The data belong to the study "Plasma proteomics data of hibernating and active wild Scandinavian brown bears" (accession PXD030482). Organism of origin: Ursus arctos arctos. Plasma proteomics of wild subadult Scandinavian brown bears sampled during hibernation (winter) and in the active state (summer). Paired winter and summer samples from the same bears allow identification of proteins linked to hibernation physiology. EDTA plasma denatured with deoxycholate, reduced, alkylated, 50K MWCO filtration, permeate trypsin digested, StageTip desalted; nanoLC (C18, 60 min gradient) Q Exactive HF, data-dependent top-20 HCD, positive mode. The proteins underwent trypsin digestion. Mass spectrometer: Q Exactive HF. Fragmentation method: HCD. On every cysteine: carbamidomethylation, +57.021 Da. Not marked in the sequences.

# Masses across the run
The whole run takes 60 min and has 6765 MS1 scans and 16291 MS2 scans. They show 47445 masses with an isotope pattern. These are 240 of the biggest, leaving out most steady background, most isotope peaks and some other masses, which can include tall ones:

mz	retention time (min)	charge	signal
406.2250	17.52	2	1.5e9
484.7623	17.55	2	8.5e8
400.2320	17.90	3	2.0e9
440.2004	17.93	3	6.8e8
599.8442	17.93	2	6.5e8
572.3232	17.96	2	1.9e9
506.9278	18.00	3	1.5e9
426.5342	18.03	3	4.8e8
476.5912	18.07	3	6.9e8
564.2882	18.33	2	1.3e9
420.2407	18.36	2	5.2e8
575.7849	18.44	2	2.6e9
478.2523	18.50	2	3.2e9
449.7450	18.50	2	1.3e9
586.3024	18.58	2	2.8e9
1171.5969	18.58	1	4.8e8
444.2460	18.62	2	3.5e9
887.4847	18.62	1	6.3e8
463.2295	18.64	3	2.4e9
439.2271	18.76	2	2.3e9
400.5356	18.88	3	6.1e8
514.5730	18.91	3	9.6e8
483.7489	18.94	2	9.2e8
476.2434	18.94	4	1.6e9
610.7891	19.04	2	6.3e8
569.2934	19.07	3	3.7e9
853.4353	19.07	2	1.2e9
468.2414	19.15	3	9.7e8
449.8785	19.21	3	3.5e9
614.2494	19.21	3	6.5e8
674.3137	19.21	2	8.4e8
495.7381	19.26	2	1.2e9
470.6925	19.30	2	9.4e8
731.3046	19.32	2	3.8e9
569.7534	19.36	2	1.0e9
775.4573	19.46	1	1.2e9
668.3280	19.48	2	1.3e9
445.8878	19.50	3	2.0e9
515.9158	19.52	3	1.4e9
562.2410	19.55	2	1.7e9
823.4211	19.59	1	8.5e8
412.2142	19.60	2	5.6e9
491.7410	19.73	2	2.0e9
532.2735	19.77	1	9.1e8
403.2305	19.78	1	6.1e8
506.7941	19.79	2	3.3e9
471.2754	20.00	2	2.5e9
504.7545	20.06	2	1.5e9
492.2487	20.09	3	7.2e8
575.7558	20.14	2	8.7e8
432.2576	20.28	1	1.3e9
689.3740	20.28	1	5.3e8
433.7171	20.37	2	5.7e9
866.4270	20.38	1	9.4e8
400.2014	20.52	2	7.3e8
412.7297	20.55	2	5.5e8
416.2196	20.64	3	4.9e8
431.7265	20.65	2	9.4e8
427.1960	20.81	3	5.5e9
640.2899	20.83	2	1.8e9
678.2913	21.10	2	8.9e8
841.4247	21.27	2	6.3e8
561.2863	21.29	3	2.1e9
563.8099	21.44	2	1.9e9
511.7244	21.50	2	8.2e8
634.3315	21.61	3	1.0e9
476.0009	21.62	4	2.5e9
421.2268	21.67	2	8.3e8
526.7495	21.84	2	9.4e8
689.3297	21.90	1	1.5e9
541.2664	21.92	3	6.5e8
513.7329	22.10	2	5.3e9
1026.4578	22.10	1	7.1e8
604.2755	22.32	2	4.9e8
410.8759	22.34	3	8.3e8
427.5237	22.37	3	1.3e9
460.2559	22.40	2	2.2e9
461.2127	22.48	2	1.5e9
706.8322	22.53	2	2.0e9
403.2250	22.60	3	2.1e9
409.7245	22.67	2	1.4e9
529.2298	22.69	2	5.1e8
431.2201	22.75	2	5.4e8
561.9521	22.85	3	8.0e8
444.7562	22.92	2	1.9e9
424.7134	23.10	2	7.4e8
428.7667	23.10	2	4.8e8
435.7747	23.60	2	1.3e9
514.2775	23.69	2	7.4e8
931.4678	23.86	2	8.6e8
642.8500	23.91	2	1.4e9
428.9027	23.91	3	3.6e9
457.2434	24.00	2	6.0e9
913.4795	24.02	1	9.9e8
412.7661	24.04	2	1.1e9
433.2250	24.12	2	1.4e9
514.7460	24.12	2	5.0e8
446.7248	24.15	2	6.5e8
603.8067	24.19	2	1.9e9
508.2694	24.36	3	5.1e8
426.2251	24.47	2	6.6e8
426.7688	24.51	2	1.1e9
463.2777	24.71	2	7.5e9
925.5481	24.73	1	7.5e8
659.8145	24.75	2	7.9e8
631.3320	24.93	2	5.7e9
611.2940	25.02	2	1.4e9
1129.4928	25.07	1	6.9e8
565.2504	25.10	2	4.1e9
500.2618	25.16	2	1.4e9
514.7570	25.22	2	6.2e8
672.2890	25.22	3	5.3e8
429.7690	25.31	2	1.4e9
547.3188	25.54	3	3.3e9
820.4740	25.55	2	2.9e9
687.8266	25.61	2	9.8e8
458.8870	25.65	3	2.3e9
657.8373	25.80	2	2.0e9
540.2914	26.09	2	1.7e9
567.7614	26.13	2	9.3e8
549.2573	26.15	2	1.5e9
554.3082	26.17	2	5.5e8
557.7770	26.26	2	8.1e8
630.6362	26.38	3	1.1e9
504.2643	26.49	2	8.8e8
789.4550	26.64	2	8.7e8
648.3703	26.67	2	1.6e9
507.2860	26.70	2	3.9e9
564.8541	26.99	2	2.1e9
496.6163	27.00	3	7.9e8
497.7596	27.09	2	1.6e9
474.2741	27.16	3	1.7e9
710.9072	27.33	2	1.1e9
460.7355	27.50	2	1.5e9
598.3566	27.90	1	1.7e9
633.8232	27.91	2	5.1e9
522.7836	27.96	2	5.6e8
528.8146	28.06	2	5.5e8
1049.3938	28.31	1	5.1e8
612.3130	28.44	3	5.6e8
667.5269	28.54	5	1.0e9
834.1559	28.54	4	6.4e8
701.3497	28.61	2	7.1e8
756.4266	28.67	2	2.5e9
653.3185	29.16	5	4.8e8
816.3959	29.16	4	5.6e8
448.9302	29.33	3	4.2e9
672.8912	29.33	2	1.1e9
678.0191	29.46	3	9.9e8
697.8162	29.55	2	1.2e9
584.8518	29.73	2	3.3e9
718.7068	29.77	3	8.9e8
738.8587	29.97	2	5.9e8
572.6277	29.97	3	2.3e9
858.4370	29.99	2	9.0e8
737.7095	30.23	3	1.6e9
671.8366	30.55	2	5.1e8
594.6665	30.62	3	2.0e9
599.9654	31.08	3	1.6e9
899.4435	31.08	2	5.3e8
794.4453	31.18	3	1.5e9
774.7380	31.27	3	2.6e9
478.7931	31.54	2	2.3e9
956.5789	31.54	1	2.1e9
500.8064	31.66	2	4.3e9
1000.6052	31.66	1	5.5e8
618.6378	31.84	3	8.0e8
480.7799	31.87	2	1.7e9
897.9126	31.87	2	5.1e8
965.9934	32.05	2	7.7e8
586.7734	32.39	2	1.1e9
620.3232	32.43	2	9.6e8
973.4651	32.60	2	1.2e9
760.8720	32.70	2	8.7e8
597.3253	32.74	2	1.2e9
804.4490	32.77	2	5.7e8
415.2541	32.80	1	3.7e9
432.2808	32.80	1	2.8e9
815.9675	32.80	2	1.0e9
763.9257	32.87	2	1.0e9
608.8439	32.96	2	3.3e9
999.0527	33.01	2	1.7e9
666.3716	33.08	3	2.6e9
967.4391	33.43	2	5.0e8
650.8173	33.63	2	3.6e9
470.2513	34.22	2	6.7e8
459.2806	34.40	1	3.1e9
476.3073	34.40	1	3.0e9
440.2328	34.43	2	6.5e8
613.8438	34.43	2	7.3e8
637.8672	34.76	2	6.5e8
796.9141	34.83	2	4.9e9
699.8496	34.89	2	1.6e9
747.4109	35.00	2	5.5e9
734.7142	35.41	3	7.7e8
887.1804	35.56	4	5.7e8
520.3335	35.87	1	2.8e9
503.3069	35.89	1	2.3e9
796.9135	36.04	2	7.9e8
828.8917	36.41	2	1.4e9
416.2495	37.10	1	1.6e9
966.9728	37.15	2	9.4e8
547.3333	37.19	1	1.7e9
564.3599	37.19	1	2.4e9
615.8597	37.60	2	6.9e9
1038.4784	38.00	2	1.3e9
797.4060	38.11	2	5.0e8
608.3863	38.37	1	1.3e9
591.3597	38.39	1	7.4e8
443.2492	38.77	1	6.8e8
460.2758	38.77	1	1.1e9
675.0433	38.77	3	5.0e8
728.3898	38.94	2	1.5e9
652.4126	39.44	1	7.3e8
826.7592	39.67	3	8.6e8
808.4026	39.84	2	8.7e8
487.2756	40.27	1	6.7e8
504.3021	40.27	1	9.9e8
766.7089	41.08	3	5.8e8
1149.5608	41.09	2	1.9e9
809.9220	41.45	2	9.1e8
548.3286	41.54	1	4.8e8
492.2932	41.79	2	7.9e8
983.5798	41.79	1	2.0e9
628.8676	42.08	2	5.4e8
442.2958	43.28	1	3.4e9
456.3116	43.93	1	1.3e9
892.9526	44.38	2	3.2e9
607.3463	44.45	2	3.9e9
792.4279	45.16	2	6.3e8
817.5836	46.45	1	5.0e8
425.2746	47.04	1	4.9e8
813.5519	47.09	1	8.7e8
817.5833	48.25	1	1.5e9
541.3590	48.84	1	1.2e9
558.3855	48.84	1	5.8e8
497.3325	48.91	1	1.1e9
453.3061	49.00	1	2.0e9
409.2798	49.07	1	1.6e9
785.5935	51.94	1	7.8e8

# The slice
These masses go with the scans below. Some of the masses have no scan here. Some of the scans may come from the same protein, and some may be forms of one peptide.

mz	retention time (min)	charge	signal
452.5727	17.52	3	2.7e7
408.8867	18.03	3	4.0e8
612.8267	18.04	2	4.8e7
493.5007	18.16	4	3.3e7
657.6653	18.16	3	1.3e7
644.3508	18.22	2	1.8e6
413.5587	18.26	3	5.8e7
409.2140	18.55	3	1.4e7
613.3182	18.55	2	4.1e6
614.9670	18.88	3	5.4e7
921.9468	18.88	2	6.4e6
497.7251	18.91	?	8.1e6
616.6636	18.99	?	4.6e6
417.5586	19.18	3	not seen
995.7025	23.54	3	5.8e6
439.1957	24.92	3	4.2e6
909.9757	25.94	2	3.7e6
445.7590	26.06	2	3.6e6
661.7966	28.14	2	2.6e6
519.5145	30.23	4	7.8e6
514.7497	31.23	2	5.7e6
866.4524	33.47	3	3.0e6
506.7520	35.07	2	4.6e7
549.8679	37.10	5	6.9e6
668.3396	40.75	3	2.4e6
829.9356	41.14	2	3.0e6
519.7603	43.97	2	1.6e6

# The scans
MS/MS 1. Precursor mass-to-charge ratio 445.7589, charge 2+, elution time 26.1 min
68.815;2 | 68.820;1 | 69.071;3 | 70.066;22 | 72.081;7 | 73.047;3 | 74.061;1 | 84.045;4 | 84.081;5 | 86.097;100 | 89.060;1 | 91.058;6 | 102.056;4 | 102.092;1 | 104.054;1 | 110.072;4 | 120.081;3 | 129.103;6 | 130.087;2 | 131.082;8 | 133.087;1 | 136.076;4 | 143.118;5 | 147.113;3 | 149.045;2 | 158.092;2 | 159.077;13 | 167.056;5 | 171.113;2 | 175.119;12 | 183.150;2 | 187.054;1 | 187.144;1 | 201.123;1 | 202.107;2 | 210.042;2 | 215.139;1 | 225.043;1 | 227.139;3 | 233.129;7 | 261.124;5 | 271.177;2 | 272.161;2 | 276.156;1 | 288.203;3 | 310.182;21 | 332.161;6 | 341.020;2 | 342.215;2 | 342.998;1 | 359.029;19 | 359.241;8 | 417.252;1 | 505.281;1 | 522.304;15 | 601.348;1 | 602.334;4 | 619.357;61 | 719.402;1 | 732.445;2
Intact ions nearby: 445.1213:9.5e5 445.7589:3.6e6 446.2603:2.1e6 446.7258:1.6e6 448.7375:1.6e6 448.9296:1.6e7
Fragment assignments: no assignments
Likeliest peptide: unknown

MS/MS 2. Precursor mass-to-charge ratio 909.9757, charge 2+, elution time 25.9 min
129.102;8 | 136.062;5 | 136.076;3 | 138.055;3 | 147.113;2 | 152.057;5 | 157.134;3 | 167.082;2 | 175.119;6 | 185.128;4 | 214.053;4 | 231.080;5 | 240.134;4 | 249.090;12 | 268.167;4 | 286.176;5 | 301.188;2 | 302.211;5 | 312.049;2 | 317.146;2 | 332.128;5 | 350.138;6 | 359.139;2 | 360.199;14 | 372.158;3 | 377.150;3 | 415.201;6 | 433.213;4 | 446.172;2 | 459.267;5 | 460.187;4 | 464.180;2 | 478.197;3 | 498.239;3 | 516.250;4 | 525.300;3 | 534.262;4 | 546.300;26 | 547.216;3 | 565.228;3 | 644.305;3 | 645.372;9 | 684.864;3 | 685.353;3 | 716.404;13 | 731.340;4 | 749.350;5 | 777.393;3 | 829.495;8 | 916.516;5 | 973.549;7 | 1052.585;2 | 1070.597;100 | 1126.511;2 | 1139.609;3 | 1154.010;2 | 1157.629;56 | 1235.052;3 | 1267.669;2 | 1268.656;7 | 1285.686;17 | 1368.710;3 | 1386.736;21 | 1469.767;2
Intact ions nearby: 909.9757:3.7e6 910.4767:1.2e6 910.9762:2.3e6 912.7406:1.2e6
Fragment assignments:
  175.119 y1 +R
  360.199 y3 +GQ
  459.267 y4 +V
  546.300 y5 +S
  645.372 y6 +V
  716.404 y7 +A
  829.495 y8 +L
  916.516 y9 +S
  973.549 y10 +G
  1070.597 y11 +P
  1157.629 y12 +S
  1285.686 y13 +Q
  1386.736 y14 +T
  185.128 b2 +AI
  286.176 b3 +T
  433.213 b4 +M(+15.99)
  534.262 b5 +T
  749.350 b7 +QS
  1052.585 y11-H2O
  1139.609 y12-H2O
  1267.669 y13-H2O
  1268.656 y13-NH3
  684.864 y14-H2O++
  685.353 y14-NH3++
  1469.767 y15-CH4SO
  268.167 b3-H2O
  415.201 b4-H2O
  516.250 b5-H2O
  644.305 b6-H2O
  731.340 b7-H2O
  157.134 a2
  231.080 TM(+15.99)-H2O internal
  249.090 TM(+15.99) internal
  317.146 TQS internal
  332.128 TM(+15.99)T-H2O internal
  350.138 TM(+15.99)T internal
  359.139 M(+15.99)TQ-H2O internal
  377.150 M(+15.99)TQ internal
  464.180 M(+15.99)TQS internal
  478.197 TM(+15.99)TQ internal
  525.300 PGSLAV internal
Likeliest peptide: AITM(+15.99)TQSPGSLAVSVGQR, 0.99

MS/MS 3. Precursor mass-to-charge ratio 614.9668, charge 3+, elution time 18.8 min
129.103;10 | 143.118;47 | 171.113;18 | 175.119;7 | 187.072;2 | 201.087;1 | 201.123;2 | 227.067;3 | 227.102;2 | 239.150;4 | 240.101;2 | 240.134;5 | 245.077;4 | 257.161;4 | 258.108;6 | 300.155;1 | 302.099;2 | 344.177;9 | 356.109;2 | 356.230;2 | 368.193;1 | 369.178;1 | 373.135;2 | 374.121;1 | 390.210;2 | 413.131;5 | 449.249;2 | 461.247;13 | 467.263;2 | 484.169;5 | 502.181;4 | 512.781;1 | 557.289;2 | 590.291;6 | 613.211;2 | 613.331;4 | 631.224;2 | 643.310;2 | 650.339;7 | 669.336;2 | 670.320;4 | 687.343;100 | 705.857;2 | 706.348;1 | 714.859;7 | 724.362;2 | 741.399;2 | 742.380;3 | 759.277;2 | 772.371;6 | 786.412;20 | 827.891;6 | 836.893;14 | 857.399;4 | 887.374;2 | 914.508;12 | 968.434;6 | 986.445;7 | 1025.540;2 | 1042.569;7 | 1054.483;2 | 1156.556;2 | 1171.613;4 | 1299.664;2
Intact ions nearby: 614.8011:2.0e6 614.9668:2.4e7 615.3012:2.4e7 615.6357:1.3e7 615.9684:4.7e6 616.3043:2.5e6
Fragment assignments:
  175.119 y1 +R
  390.210 y3 +TN
  461.247 y4 +A
  590.291 y5 +E
  687.343 y6 +P
  344.177 y6++
  786.412 y7 +V
  914.508 y8 +K
  1042.569 y9 +Q
  1171.613 y10 +E
  1299.664 y12 +GA
  650.339 y12++
  714.859 y13++ +E
  772.371 y14++ +D
  836.893 y15++ +E
  171.113 b2 +AV
  300.155 b3 +E
  1156.556 b11
  669.336 y6-H2O
  670.320 y6-NH3
  449.249 y8-NH3++
  1025.540 y9-NH3
  512.781 y9-H2O++
  705.857 y13-H2O++
  706.348 y13-NH3++
  827.891 y15-H2O++
  143.118 a2
  187.072 EG internal
  201.087 AE internal
  227.067 ED-H2O internal
  227.102 PE internal
  240.101 EQ-H2O internal
  245.077 ED internal
  257.161 QK internal
  258.108 EQ internal
  302.099 DEG internal
  356.109 EDE-H2O internal
  356.230 QKV internal
  373.135 DEGA internal
  374.121 EDE internal
Likeliest peptide: AVEDEGAEQKVPEATNR, 0.99

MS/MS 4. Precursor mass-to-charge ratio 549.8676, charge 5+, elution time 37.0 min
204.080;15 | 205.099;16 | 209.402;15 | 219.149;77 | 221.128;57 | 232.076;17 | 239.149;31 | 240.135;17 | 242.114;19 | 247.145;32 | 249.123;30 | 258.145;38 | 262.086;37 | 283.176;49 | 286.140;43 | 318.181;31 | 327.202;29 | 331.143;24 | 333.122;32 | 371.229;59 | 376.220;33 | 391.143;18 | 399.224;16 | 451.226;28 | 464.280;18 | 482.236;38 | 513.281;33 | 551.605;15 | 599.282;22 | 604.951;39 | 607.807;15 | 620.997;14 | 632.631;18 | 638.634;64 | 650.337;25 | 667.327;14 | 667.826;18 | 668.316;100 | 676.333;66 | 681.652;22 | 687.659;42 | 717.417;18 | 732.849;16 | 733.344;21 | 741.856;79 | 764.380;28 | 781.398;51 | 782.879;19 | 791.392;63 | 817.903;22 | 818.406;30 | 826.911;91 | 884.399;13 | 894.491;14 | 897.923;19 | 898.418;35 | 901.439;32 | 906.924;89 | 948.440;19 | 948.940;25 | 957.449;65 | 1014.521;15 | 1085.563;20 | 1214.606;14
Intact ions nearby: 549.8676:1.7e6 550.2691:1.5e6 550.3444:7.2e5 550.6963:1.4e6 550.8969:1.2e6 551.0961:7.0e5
Fragment assignments: no assignments
Likeliest peptide: unknown

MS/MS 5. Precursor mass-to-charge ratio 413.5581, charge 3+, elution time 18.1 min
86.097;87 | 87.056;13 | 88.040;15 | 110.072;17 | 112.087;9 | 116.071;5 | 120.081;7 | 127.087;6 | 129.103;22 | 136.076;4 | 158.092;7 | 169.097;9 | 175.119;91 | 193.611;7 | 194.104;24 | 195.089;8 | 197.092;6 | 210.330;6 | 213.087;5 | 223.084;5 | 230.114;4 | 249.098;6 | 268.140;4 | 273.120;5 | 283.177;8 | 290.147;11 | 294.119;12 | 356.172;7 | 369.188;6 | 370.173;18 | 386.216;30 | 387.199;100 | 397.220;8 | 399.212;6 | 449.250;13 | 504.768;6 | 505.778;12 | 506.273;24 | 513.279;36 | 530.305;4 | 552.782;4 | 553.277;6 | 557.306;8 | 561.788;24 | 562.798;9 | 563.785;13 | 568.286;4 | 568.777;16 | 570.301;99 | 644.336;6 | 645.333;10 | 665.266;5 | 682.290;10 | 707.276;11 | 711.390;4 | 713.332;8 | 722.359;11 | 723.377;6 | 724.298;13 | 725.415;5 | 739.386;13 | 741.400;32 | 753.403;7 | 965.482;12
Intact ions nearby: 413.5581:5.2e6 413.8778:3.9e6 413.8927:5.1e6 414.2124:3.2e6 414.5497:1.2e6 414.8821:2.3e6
Fragment assignments:
  175.119 y1 +R
  290.147 y2 +D
  387.199 y3 +P
  194.104 y3++
  557.306 y5 +GI
  644.336 y6 +S
  513.279 y9++ +NR(+14.02)P
  570.301 y10++ +N
  739.386 b7
  158.092 y1-NH3
  273.120 y2-NH3
  369.188 y3-H2O
  370.173 y3-NH3
  723.377 y7-H2O
  504.768 y9-NH3++
  561.788 y10-NH3++
  197.092 b2-NH3
  722.359 b7-NH3
  711.390 a7
  213.087 PD internal
  399.212 NNR(+14.02) internal
  86.097 imm L/I
  87.056 imm N
  88.040 imm D
  112.087 imm R-NH3
Likeliest peptide: VNNR(+14.02)PSGIPDR, 0.75

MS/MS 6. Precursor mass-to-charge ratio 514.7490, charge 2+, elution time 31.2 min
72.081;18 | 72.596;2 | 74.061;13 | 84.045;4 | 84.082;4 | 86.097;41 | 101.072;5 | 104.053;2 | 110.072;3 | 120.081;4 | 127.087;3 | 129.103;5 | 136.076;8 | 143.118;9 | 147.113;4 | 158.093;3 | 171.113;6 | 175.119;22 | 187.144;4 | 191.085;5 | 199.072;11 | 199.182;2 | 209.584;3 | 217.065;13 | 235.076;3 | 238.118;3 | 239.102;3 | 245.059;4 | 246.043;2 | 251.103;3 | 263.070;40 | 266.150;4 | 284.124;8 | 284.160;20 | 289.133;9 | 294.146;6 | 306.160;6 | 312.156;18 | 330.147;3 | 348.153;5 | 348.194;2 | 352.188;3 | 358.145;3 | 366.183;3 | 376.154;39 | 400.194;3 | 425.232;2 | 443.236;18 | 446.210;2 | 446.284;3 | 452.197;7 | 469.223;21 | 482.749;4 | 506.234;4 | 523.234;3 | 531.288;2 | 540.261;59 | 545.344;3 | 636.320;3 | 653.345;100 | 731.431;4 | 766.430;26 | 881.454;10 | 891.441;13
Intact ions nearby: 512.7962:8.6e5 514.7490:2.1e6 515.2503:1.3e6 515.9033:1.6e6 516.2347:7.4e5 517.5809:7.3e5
Fragment assignments:
  175.119 y1 +R
  306.160 y2 +M
  469.223 y3 +Y
  540.261 y4 +A
  653.345 y5 +L
  766.430 y6 +I
  881.454 y7 +D
  263.070 b2 +M(+15.99)D
  376.154 b3 +I
  158.093 y1-NH3
  289.133 y2-NH3
  452.197 y3-NH3
  523.234 y4-NH3
  636.320 y5-NH3
  199.072 b2-CH4SO
  245.059 b2-H2O
  312.156 b3-CH4SO
  358.145 b3-H2O
  235.076 a2
  482.749 parent-CH4SO++
  506.234 parent-NH3++
  348.194 LAY internal
  86.097 imm L/I
  104.053 imm M
  136.076 imm Y
Likeliest peptide: M(+15.99)DILAYMR, 0.99

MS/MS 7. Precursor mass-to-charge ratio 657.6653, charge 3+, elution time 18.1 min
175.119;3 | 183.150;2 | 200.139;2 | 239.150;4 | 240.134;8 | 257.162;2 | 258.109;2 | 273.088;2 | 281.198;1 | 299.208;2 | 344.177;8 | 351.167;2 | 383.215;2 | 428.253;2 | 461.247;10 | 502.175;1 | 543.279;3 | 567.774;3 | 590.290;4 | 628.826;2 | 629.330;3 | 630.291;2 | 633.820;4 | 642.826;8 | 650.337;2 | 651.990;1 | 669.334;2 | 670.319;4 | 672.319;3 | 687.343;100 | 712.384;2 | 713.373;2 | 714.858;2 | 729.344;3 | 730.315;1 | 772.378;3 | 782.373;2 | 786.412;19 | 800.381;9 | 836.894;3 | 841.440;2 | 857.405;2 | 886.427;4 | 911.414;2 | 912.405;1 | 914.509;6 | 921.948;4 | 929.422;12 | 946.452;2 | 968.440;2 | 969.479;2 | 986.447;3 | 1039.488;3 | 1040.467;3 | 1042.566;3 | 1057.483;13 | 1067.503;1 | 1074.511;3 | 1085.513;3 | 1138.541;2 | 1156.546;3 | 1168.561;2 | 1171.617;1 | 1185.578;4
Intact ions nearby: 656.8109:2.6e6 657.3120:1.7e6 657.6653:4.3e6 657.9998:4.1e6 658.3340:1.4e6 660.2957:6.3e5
Compared with scan 3, this peptide measures about 128.10 Da heavier. Recurring here: that scan's y7, y8, y9, y10, y12++, y13++, y14++ and y15++. Shifted by that mass: scan 3's b2 to 299.208 (b3 here), b3 to 428.253 (b4 here).
Fragment assignments:
  175.119 y1 +R
  461.247 y4 +ATN
  590.290 y5 +E
  687.343 y6 +P
  344.177 y6++
  786.412 y7 +V
  914.509 y8 +K
  1042.566 y9 +Q
  1171.617 y10 +E
  650.337 y12++ +GA
  714.858 y13++ +E
  772.378 y14++ +D
  836.894 y15++ +E
  886.427 y16++ +V
  921.948 y17++ +A
  200.139 b2 +KA
  299.208 b3 +V
  428.253 b4 +E
  543.279 b5 +D
  672.319 b6 +E
  729.344 b7 +G
  800.381 b8 +A
  929.422 b9 +E
  1057.483 b10 +Q
  1185.578 b11 +K
  642.826 b12++ +V
  669.334 y6-H2O
  670.319 y6-NH3
  281.198 b3-H2O
  782.373 b8-H2O
  911.414 b9-H2O
  912.405 b9-NH3
  1168.561 b11-NH3
  633.820 b12-H2O++
  651.990 parent-NH3+++
  257.162 QK internal
  258.109 EQ internal
Likeliest peptide: KAVEDEGAEQKVPEATNR, 0.99

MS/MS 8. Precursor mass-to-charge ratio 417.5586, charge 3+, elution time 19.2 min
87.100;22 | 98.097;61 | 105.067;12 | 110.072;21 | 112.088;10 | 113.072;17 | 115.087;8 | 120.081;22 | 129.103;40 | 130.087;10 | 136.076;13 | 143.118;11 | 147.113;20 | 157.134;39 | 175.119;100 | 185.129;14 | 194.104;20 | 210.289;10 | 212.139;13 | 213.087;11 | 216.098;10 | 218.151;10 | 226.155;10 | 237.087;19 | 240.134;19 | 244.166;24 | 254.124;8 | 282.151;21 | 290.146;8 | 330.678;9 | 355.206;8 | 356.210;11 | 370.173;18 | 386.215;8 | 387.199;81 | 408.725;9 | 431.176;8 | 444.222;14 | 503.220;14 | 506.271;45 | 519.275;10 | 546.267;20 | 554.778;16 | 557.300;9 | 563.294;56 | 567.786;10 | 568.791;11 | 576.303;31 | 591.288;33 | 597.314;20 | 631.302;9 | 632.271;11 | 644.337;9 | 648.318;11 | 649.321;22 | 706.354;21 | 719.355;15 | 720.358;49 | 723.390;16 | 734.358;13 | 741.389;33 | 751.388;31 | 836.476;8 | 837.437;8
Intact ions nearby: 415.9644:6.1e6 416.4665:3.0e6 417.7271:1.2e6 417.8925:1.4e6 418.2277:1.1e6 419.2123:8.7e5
Fragment assignments:
  175.119 y1 +R
  290.146 y2 +D
  387.199 y3 +P
  194.104 y3++
  557.300 y5 +GI
  644.337 y6 +S
  741.389 y7 +P
  506.271 y9++ +NR
  563.294 y10++ +N
  240.134 b2 +(+26.02)-VN
  751.388 b7
  370.173 y3-NH3
  554.778 y10-NH3++
  734.358 b7-NH3
  98.097 a1
  212.139 a2
  723.390 a7
  213.087 PD internal
  112.088 imm R-NH3
Likeliest peptide: (+26.02)-VNNRPSGIPDR, 0.85

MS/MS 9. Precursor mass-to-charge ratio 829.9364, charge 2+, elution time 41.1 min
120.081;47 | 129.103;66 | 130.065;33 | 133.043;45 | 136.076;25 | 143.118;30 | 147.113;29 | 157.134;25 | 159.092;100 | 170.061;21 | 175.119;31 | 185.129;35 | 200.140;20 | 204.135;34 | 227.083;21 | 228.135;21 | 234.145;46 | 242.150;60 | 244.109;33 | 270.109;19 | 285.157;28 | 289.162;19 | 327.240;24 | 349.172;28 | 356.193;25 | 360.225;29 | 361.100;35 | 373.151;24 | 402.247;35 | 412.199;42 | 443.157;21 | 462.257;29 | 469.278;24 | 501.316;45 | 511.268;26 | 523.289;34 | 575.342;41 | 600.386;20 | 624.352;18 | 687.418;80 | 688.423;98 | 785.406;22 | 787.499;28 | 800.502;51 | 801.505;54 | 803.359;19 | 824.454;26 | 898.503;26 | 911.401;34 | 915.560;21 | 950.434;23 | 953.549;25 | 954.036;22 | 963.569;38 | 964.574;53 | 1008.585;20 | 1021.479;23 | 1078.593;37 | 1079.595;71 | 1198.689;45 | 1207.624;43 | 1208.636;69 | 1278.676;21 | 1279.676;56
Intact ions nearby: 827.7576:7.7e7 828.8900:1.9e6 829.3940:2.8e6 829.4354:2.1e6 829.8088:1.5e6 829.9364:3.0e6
Fragment assignments:
  147.113 y1 +K
  234.145 y2 +S
  349.172 y3 +D
  462.257 y4 +L
  575.342 y5 +L
  688.423 y6 +I
  787.499 y7 +V
  915.560 y8 +Q
  1198.689 y10 +PW
  244.109 b2 +WG
  373.151 b3 +E
  129.103 y1-H2O
  412.199 PWQ internal
  511.268 PWQV internal
  624.352 PWQVI internal
  159.092 imm W
Likeliest peptide: WGESPWQVILLDSK via the M+1 peak, 0.99

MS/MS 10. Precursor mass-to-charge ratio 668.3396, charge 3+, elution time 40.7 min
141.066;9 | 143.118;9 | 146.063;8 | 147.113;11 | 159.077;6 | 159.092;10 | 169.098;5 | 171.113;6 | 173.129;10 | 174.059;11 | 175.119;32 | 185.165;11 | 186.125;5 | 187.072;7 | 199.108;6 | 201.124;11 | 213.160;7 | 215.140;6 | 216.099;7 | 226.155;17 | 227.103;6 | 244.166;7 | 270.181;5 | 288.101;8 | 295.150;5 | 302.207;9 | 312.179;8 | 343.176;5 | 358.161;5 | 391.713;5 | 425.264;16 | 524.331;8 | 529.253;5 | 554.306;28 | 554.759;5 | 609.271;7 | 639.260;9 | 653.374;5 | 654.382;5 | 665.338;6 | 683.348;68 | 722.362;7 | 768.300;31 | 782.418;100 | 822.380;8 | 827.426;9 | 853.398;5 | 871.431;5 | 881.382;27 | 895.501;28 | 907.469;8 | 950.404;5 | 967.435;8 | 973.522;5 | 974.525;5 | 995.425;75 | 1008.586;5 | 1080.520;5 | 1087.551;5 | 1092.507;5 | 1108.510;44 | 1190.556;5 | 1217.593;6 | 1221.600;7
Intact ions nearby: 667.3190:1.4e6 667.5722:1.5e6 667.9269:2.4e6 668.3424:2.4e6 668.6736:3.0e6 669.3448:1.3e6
Fragment assignments:
  175.119 y1 +R
  312.179 y2 +H
  425.264 y3 +I
  554.306 y4 +E
  683.348 y5 +E
  782.418 y6 +V
  391.713 y6++
  895.501 y7 +L
  1008.586 y8 +L
  174.059 b1 +(+42.01)-M
  288.101 b2 +N
  639.260 b5 +VDH
  768.300 b6 +E
  881.382 b7 +I
  995.425 b8 +N
  1108.510 b9 +L
  554.759 b9++
  1221.600 b10 +L
  295.150 y2-NH3
  665.338 y5-H2O
  146.063 a1
  967.435 a8
  1080.520 a9
  185.165 LV-CO internal
  213.160 LV internal
  358.161 VEE internal
Likeliest peptide: (+42.01)-MNVDHEINLLVEEIHR, 0.99

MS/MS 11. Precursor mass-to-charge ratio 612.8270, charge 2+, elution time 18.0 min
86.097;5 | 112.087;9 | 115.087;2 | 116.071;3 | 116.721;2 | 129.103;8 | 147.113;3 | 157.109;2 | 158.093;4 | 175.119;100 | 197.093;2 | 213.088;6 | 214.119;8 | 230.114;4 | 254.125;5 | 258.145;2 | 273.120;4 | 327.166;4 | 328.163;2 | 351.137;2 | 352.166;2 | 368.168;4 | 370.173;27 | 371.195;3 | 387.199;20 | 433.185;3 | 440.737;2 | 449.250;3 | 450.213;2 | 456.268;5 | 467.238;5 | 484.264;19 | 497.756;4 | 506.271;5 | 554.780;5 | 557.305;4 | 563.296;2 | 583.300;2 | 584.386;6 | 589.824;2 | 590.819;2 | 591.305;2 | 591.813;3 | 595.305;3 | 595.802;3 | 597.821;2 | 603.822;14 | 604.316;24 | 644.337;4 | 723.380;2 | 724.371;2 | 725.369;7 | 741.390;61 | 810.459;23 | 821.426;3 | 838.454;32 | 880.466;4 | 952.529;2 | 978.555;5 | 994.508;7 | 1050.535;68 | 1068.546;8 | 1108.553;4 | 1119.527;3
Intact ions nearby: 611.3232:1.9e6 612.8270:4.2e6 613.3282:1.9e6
Against scan 8, this peptide measures about 26.01 Da lighter. Shared peaks include that scan's y1, y3, y5, y6, y7, y9++ and y10++. Shifted by that mass: that scan's b2 to 214.119, b7 to 725.369.
Fragment assignments:
  175.119 y1 +R
  387.199 y3 +PD
  557.305 y5 +GI
  644.337 y6 +S
  741.390 y7 +P
  371.195 y7++
  449.250 y8++ +R
  506.271 y9++ +N
  563.296 y10++ +N
  214.119 b2 +VN
  328.163 b3 +N
  484.264 b4 +R
  725.369 b7 +PSG
  838.454 b8 +I
  1050.535 b10 +PD
  157.109 y1-H2O
  158.093 y1-NH3
  273.120 y2-NH3
  370.173 y3-NH3
  723.380 y7-H2O
  724.371 y7-NH3
  880.466 y8-NH3
  440.737 y8-NH3++
  994.508 y9-NH3
  497.756 y9-NH3++
  1108.553 y10-NH3
  554.780 y10-NH3++
  197.093 b2-NH3
  467.238 b4-NH3
  821.426 b8-NH3
  456.268 a4
  810.459 a8
  603.822 parent-H2O++
  604.316 parent-NH3++
  213.088 PD internal
  258.145 SGI internal
  86.097 imm L/I
  112.087 imm R-NH3
Likeliest peptide: VNNRPSGIPDR, 0.99

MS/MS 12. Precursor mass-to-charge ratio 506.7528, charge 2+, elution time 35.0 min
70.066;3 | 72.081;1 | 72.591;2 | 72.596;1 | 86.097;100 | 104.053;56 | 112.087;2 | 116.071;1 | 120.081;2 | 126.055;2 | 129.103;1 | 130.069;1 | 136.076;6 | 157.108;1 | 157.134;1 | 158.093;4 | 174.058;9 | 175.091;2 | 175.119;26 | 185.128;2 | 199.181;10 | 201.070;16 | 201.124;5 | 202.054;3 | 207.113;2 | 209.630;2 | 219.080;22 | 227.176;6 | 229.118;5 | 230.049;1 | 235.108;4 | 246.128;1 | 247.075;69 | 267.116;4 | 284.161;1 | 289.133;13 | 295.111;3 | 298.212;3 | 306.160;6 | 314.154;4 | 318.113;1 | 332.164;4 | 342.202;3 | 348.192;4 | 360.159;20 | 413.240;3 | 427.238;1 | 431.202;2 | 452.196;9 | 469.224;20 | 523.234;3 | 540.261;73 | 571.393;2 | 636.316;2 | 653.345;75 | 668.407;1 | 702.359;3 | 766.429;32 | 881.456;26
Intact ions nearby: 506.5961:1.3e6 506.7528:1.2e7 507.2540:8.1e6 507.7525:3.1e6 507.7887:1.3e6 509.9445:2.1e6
Against scan 6, the neutral mass is about 15.99 Da lighter. Recurring here: scan 6's y1, y2, y3, y4, y5, y6 and y7. Moved by the same mass: that scan's b2 to 247.075, b3 to 360.159.
Fragment assignments:
  175.119 y1 +R
  306.160 y2 +M
  469.224 y3 +Y
  540.261 y4 +A
  653.345 y5 +L
  766.429 y6 +I
  881.456 y7 +D
  247.075 b2 +MD
  360.159 b3 +I
  157.108 y1-H2O
  158.093 y1-NH3
  289.133 y2-NH3
  452.196 y3-NH3
  523.234 y4-NH3
  636.316 y5-NH3
  219.080 a2
  332.164 a3
  157.134 LA-CO internal
  185.128 LA internal
  199.181 IL-CO internal
  201.124 DI-CO internal
  207.113 AY-CO internal
  227.176 IL internal
  229.118 DI internal
  235.108 AY internal
  267.116 YM-CO internal
  295.111 YM internal
  298.212 ILA internal
  342.202 DIL internal
  348.192 LAY internal
  413.240 DILA internal
  86.097 imm L/I
  104.053 imm M
  112.087 imm R-NH3
  136.076 imm Y
Likeliest peptide: MDILAYMR, 0.99

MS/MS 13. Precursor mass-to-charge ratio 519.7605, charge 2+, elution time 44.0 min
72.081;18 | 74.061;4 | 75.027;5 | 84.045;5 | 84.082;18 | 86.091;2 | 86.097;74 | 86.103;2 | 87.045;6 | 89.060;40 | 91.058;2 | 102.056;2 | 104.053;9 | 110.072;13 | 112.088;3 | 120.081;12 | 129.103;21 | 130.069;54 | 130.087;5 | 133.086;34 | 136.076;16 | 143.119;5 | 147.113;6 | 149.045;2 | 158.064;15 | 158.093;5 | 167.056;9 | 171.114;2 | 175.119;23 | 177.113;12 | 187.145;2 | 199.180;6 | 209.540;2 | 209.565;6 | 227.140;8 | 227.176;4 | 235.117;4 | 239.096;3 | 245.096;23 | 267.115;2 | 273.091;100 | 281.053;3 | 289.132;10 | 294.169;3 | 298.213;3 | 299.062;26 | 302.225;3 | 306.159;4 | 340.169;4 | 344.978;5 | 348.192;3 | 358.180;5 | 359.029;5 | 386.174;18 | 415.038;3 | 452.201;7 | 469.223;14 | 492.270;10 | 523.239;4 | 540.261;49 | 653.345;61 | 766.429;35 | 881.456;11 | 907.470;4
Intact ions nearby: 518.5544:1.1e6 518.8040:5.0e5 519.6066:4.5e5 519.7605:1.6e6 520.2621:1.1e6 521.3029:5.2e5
Against scan 12, the neutral mass is about 26.02 Da heavier. The peaks in common include scan 12's y1, y2, y3, y4, y5, y6 and y7. Moved by the same mass: scan 12's b2 to 273.091, b3 to 386.174.
Fragment assignments:
  175.119 y1 +R
  306.159 y2 +M
  469.223 y3 +Y
  540.261 y4 +A
  653.345 y5 +L
  766.429 y6 +I
  881.456 y7 +D
  158.064 b1 +(+26.02)-M
  273.091 b2 +D
  386.174 b3 +I
  158.093 y1-NH3
  289.132 y2-NH3
  452.201 y3-NH3
  523.239 y4-NH3
  130.069 a1
  245.096 a2
  358.180 a3
  199.180 IL-CO internal
  227.176 IL internal
  298.213 ILA internal
  348.192 LAY internal
  86.097 imm L/I
  104.053 imm M
  112.088 imm R-NH3
  136.076 imm Y
Likeliest peptide: (+26.02)-MDILAYMR, 0.90

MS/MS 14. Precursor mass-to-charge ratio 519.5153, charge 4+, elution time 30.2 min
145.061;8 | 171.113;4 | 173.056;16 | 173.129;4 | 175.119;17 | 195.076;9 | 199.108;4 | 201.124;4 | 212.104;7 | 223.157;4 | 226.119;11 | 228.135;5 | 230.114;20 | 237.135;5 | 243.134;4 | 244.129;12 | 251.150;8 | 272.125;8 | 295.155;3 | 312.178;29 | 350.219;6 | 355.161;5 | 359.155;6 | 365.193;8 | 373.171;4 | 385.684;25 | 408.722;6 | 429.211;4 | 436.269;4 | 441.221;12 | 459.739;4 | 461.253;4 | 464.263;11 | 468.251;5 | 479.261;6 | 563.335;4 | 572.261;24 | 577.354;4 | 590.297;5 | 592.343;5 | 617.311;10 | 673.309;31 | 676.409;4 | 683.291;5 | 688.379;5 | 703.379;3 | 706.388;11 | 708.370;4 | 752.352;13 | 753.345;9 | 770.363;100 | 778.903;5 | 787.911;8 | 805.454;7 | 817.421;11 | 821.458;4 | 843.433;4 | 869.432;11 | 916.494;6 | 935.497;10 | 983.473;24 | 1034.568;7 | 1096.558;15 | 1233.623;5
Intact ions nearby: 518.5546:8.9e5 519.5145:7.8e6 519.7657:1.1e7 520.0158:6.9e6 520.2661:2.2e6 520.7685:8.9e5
Fragment assignments:
  175.119 y1 +R
  312.178 y2 +H
  441.221 y3 +E
  572.261 y4 +M
  673.309 y5 +T
  770.363 y6 +P
  385.684 y6++
  869.432 y7 +V
  983.473 y8 +N
  1096.558 y9 +L
  1233.623 y10 +H
  617.311 y10++
  787.911 y13++ +ELV
  173.056 b2 +DG
  272.125 b3 +V
  373.171 b4 +T
  295.155 y2-NH3
  752.352 y6-H2O
  778.903 y13-H2O++
  843.433 y14-NH3++
  355.161 b4-H2O
  145.061 a2
  244.129 a3
  171.113 PT-CO internal
  173.129 VT-CO internal
  199.108 PT internal
  201.124 VT internal
  212.104 TQ-H2O internal
  223.157 HL-CO internal
  228.135 LN internal
  230.114 TQ internal
  237.135 VH internal
  243.134 EL internal
  251.150 HL internal
  350.219 LVH internal
  359.155 TQE internal
  365.193 HLN internal
  464.263 VHLN internal
  479.261 ELVH internal
Likeliest peptide: DGVTQELVHLNVPTMEHR, 0.75

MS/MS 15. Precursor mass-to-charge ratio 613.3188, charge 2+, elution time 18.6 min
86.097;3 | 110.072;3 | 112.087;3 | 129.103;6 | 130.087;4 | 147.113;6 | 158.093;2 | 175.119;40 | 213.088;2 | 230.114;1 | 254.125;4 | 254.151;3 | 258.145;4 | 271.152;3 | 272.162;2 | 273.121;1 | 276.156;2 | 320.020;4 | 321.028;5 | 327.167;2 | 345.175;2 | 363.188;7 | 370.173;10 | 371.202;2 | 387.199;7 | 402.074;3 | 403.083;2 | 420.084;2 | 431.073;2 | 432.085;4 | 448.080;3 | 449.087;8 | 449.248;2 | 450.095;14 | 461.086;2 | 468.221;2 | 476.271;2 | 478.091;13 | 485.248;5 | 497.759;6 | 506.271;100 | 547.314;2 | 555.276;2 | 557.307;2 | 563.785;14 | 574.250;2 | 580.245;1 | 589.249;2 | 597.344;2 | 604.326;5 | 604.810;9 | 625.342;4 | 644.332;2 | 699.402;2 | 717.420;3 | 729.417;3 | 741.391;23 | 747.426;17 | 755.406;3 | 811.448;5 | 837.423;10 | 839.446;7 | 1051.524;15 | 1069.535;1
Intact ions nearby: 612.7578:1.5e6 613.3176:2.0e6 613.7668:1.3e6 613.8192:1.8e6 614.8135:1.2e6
Compared with scan 11, the neutral mass is about 0.98 Da heavier. The peaks in common include scan 11's y1, y3, y5, y6, y7, y7++, y8++ and y9++. Moved by the same mass, divided by the ion's charge: that scan's b4 to 485.248, b8 to 839.446, b10 to 1051.524, y10++ to 563.785.
Fragment assignments:
  175.119 y1 +R
  387.199 y3 +PD
  557.307 y5 +GI
  644.332 y6 +S
  741.391 y7 +P
  371.202 y7++
  449.248 y8++ +R
  506.271 y9++ +N
  563.785 y10++ +N(+0.98)
  485.248 b4
  839.446 b8
  1051.524 b10 +PD
  158.093 y1-NH3
  273.121 y2-NH3
  370.173 y3-NH3
  497.759 y9-NH3++
  555.276 y10-NH3++
  468.221 b4-NH3
  811.448 a8
  604.810 parent-NH3++
  213.088 PD internal
  258.145 SGI internal
  271.152 NR internal
  86.097 imm L/I
  112.087 imm R-NH3
Likeliest peptide: VN(+0.98)NRPSGIPDR, 0.90

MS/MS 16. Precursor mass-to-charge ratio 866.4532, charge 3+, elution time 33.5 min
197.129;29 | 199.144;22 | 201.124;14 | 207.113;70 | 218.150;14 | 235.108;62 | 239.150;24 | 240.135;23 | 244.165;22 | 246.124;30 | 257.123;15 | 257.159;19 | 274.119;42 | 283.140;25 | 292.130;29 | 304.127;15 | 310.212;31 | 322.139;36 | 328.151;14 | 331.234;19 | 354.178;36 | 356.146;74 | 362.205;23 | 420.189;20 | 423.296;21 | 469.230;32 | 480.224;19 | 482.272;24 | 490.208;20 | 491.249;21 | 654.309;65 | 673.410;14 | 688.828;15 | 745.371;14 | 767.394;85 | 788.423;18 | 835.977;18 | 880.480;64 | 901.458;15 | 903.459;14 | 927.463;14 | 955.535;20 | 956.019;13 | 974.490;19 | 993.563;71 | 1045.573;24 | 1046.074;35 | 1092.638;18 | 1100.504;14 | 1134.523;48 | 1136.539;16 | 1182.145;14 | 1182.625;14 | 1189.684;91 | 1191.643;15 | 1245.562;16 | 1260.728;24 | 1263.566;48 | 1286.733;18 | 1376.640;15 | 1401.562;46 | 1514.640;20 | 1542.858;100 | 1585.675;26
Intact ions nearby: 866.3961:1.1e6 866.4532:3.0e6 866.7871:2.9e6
Fragment assignments:
  362.205 y3 +NSK(+14.02)
  491.249 y4 +E
  246.124 y4++
  654.309 y5 +Y
  767.394 y6 +I
  880.480 y7 +I
  993.563 y8 +L
  1092.638 y9 +V
  1189.684 y10 +P
  1260.728 y11 +A
  1542.858 y14 +PGQ
  835.977 y15++ +K
  1045.573 y18++ +YQQ
  1182.145 y20++ +SW
  788.423 y20+++
  235.108 b2 +YA
  322.139 b3 +S
  955.535 y17-NH3++
  304.127 b3-H2O
  490.208 b4-H2O
  1134.523 b9-H2O
  207.113 a2
  197.129 PV internal
  257.123 QQ internal
  257.159 QK internal
  274.119 SW internal
  283.140 PGQ internal
  292.130 YQ internal
  310.212 PVL internal
  354.178 PGQA internal
  420.189 YQQ internal
  423.296 PVLI internal
  482.272 QQKP internal
  1046.074 y18++ iso1
Likeliest peptide: YASWYQQKPGQAPVLIIYENSK(+14.02), 0.40 or YASWYQQKPGQAPVLIIYE(+14.02)NSK, 0.25
Localization is not certain.

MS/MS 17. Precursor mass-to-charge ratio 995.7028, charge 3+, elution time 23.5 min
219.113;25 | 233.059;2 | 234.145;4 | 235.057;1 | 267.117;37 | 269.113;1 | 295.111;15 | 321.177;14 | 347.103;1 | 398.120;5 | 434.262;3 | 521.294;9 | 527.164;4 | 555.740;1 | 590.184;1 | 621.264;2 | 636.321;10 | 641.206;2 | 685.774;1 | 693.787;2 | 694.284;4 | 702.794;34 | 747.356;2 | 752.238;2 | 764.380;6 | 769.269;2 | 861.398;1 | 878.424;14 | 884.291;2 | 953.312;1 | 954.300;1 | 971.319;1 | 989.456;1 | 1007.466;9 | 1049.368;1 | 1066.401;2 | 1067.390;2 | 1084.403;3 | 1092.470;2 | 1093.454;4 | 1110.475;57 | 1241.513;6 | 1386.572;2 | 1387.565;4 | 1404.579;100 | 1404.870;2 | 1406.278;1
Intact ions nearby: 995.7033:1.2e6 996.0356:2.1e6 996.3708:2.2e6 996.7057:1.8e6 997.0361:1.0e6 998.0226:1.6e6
Fragment assignments: no assignments
Likeliest peptide: unassigned

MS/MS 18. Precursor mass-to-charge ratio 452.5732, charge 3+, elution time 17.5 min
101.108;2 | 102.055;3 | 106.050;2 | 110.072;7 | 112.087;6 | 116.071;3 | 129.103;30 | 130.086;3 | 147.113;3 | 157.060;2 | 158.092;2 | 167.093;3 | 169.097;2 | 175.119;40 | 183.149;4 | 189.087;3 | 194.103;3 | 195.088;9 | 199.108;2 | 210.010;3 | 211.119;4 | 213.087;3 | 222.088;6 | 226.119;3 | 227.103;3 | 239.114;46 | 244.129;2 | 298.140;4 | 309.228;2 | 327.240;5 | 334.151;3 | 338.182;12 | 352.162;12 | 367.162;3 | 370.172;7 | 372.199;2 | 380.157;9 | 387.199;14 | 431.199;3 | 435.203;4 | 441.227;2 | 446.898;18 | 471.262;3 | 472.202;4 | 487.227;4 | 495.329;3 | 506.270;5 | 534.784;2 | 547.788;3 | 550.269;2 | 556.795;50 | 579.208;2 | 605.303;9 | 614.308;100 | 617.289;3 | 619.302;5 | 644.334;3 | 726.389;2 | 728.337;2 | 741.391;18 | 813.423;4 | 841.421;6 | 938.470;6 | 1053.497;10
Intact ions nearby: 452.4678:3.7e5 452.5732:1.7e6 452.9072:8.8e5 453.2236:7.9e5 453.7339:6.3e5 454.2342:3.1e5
Fragment assignments:
  175.119 y1 +R
  387.199 y3 +PD
  194.103 y3++
  644.334 y6 +SGI
  741.391 y7 +P
  158.092 y1-NH3
  370.172 y3-NH3
  102.055 a1
  446.898 parent-NH3+++
  101.108 imm K
  112.087 imm R-NH3
Likeliest peptide: ENSKRPSGIPDR, 0.60

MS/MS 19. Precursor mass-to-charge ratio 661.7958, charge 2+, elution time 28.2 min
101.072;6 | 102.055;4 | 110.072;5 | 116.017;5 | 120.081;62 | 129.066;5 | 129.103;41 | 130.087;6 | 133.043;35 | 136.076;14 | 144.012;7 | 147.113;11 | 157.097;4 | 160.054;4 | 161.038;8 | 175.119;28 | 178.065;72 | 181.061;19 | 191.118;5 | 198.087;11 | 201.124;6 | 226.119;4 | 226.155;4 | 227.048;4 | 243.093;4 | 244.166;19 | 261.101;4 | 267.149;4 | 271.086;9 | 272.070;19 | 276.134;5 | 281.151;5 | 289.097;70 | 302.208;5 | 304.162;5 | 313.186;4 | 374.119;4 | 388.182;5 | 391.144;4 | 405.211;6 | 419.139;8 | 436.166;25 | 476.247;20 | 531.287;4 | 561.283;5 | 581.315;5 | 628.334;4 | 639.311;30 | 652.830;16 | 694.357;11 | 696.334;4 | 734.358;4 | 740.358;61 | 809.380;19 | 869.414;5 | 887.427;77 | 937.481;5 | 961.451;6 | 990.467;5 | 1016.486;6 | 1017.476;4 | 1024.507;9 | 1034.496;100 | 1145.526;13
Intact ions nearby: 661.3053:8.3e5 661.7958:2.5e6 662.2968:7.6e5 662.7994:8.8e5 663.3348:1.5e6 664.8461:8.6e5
Fragment assignments:
  175.119 y1 +R
  304.162 y2 +E
  405.211 y3 +T
  476.247 y4 +A
  639.311 y5 +Y
  740.358 y6 +T
  887.427 y7 +F
  1034.496 y8 +F
  289.097 b2 +CQ
  436.166 b3 +F
  388.182 y3-NH3
  869.414 y7-H2O
  1016.486 y8-H2O
  1017.476 y8-NH3
  1145.526 y9-NH3
  271.086 b2-H2O
  272.070 b2-NH3
  419.139 b3-NH3
  133.043 a1
  261.101 a2
  276.134 QF internal
  101.072 imm Q
  102.055 imm E
  120.081 imm F
  136.076 imm Y
Likeliest peptide: CQFFTYATER, 0.99

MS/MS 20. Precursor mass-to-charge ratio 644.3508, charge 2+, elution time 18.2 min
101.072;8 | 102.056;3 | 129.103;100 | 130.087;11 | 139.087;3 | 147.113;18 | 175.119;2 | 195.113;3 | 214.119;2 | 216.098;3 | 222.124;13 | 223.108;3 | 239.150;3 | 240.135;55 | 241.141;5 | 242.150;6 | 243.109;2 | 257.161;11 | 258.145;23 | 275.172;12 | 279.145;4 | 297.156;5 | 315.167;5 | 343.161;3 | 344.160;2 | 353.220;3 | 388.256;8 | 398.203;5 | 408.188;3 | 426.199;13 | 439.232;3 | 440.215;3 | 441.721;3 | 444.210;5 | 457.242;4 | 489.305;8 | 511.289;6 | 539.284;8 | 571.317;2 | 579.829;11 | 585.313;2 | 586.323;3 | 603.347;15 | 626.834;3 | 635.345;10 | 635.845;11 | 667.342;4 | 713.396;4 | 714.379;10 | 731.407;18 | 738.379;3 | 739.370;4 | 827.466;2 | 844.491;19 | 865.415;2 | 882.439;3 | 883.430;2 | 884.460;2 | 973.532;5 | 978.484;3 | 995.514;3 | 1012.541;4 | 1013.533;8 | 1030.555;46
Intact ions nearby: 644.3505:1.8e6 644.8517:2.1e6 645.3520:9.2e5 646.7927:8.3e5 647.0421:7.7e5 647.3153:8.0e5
Fragment assignments:
  147.113 y1 +K
  275.172 y2 +Q
  388.256 y3 +L
  489.305 y4 +T
  603.347 y5 +N
  731.407 y6 +Q
  844.491 y7 +I
  973.532 y8 +E
  1030.555 y9 +G
  579.829 y10++ +K
  258.145 b2 +EK
  315.167 b3 +G
  444.210 b4 +E
  1013.533 b9
  129.103 y1-H2O
  130.087 y1-NH3
  257.161 y2-H2O
  586.323 y5-NH3
  713.396 y6-H2O
  714.379 y6-NH3
  827.466 y7-NH3
  1012.541 y9-H2O
  571.317 y10-NH3++
  240.135 b2-H2O
  297.156 b3-H2O
  426.199 b4-H2O
  539.284 b5-H2O
  667.342 b6-H2O
  882.439 b8-H2O
  441.721 b8-H2O++
  995.514 b9-H2O
  102.056 a1
  635.345 parent-H2O++
  216.098 NT internal
  242.150 IQ internal
  243.109 QN internal
  344.160 QNT internal
  457.242 IQNT internal
  101.072 imm Q
  635.845 parent-H2O++ iso1
Likeliest peptide: EKGEIQNTLQK, 0.99

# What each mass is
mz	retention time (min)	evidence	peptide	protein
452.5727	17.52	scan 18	ENSKRPSGIPDR (uncertain)	Ig-like domain-containing protein (A0A452SX96), if the peptide is right
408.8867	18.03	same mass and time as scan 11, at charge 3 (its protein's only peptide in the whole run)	VNNRPSGIPDR	Ig-like domain-containing protein (A0A452QM74) (rests on one peptide)
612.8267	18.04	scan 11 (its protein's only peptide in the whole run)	VNNRPSGIPDR	Ig-like domain-containing protein (A0A452QM74) (rests on one peptide)
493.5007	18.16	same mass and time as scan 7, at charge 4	KAVEDEGAEQKVPEATNR	SERPINC1
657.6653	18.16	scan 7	KAVEDEGAEQKVPEATNR	SERPINC1
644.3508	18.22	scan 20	EKGEIQNTLQK	KLKB1
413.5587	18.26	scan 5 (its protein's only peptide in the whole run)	VNNR(+14.02)PSGIPDR (uncertain)	Ig-like domain-containing protein (A0A452QM74), if the peptide is right (rests on one peptide)
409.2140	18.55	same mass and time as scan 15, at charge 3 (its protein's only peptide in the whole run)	VN(+0.98)NRPSGIPDR	Ig-like domain-containing protein (A0A452QM74) (rests on one peptide)
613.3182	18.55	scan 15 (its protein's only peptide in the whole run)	VN(+0.98)NRPSGIPDR	Ig-like domain-containing protein (A0A452QM74) (rests on one peptide)
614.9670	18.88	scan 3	AVEDEGAEQKVPEATNR	SERPINC1
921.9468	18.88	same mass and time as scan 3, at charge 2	AVEDEGAEQKVPEATNR	SERPINC1
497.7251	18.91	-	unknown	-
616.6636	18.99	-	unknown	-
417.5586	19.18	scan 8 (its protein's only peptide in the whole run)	(+26.02)-VNNRPSGIPDR	Ig-like domain-containing protein (A0A452QM74) (rests on one peptide)
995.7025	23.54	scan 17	unknown	-
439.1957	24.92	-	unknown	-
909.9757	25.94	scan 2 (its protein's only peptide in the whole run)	AITM(+15.99)TQSPGSLAVSVGQR	Ig-like domain-containing protein (A0A452TS32) (rests on one peptide)
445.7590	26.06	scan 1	unknown	-
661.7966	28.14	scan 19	CQFFTYATER	KLKB1
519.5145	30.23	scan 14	DGVTQELVHLNVPTMEHR (uncertain)	-
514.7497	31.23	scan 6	M(+15.99)DILAYMR	GPX3
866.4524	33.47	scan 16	YASWYQQKPGQAPVLIIYENSK(+14.02) (only a guess)	Ig-like domain-containing protein (A0A452SX96), if the peptide is right
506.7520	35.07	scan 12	MDILAYMR	GPX3
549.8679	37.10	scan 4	unknown	-
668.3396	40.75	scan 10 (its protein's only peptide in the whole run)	(+42.01)-MNVDHEINLLVEEIHR	Costars family protein ABRACL (A0A452R8D3) (rests on one peptide)
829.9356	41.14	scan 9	WGESPWQVILLDSK via the M+1 peak	PROC
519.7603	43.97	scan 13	(+26.02)-MDILAYMR	GPX3

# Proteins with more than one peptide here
- Scans 3 and 7: 2 peptides of Antithrombin-III (SERPINC1, A0A452RZB4, Ursus americanus). These scans cover residues 62-79 of its 465 residues.
- Scans 19 and 20: 2 peptides of Plasma kallikrein (KLKB1, A0A452RK69, Ursus americanus). These scans cover residues 147-156 and 527-537 of its 634 residues.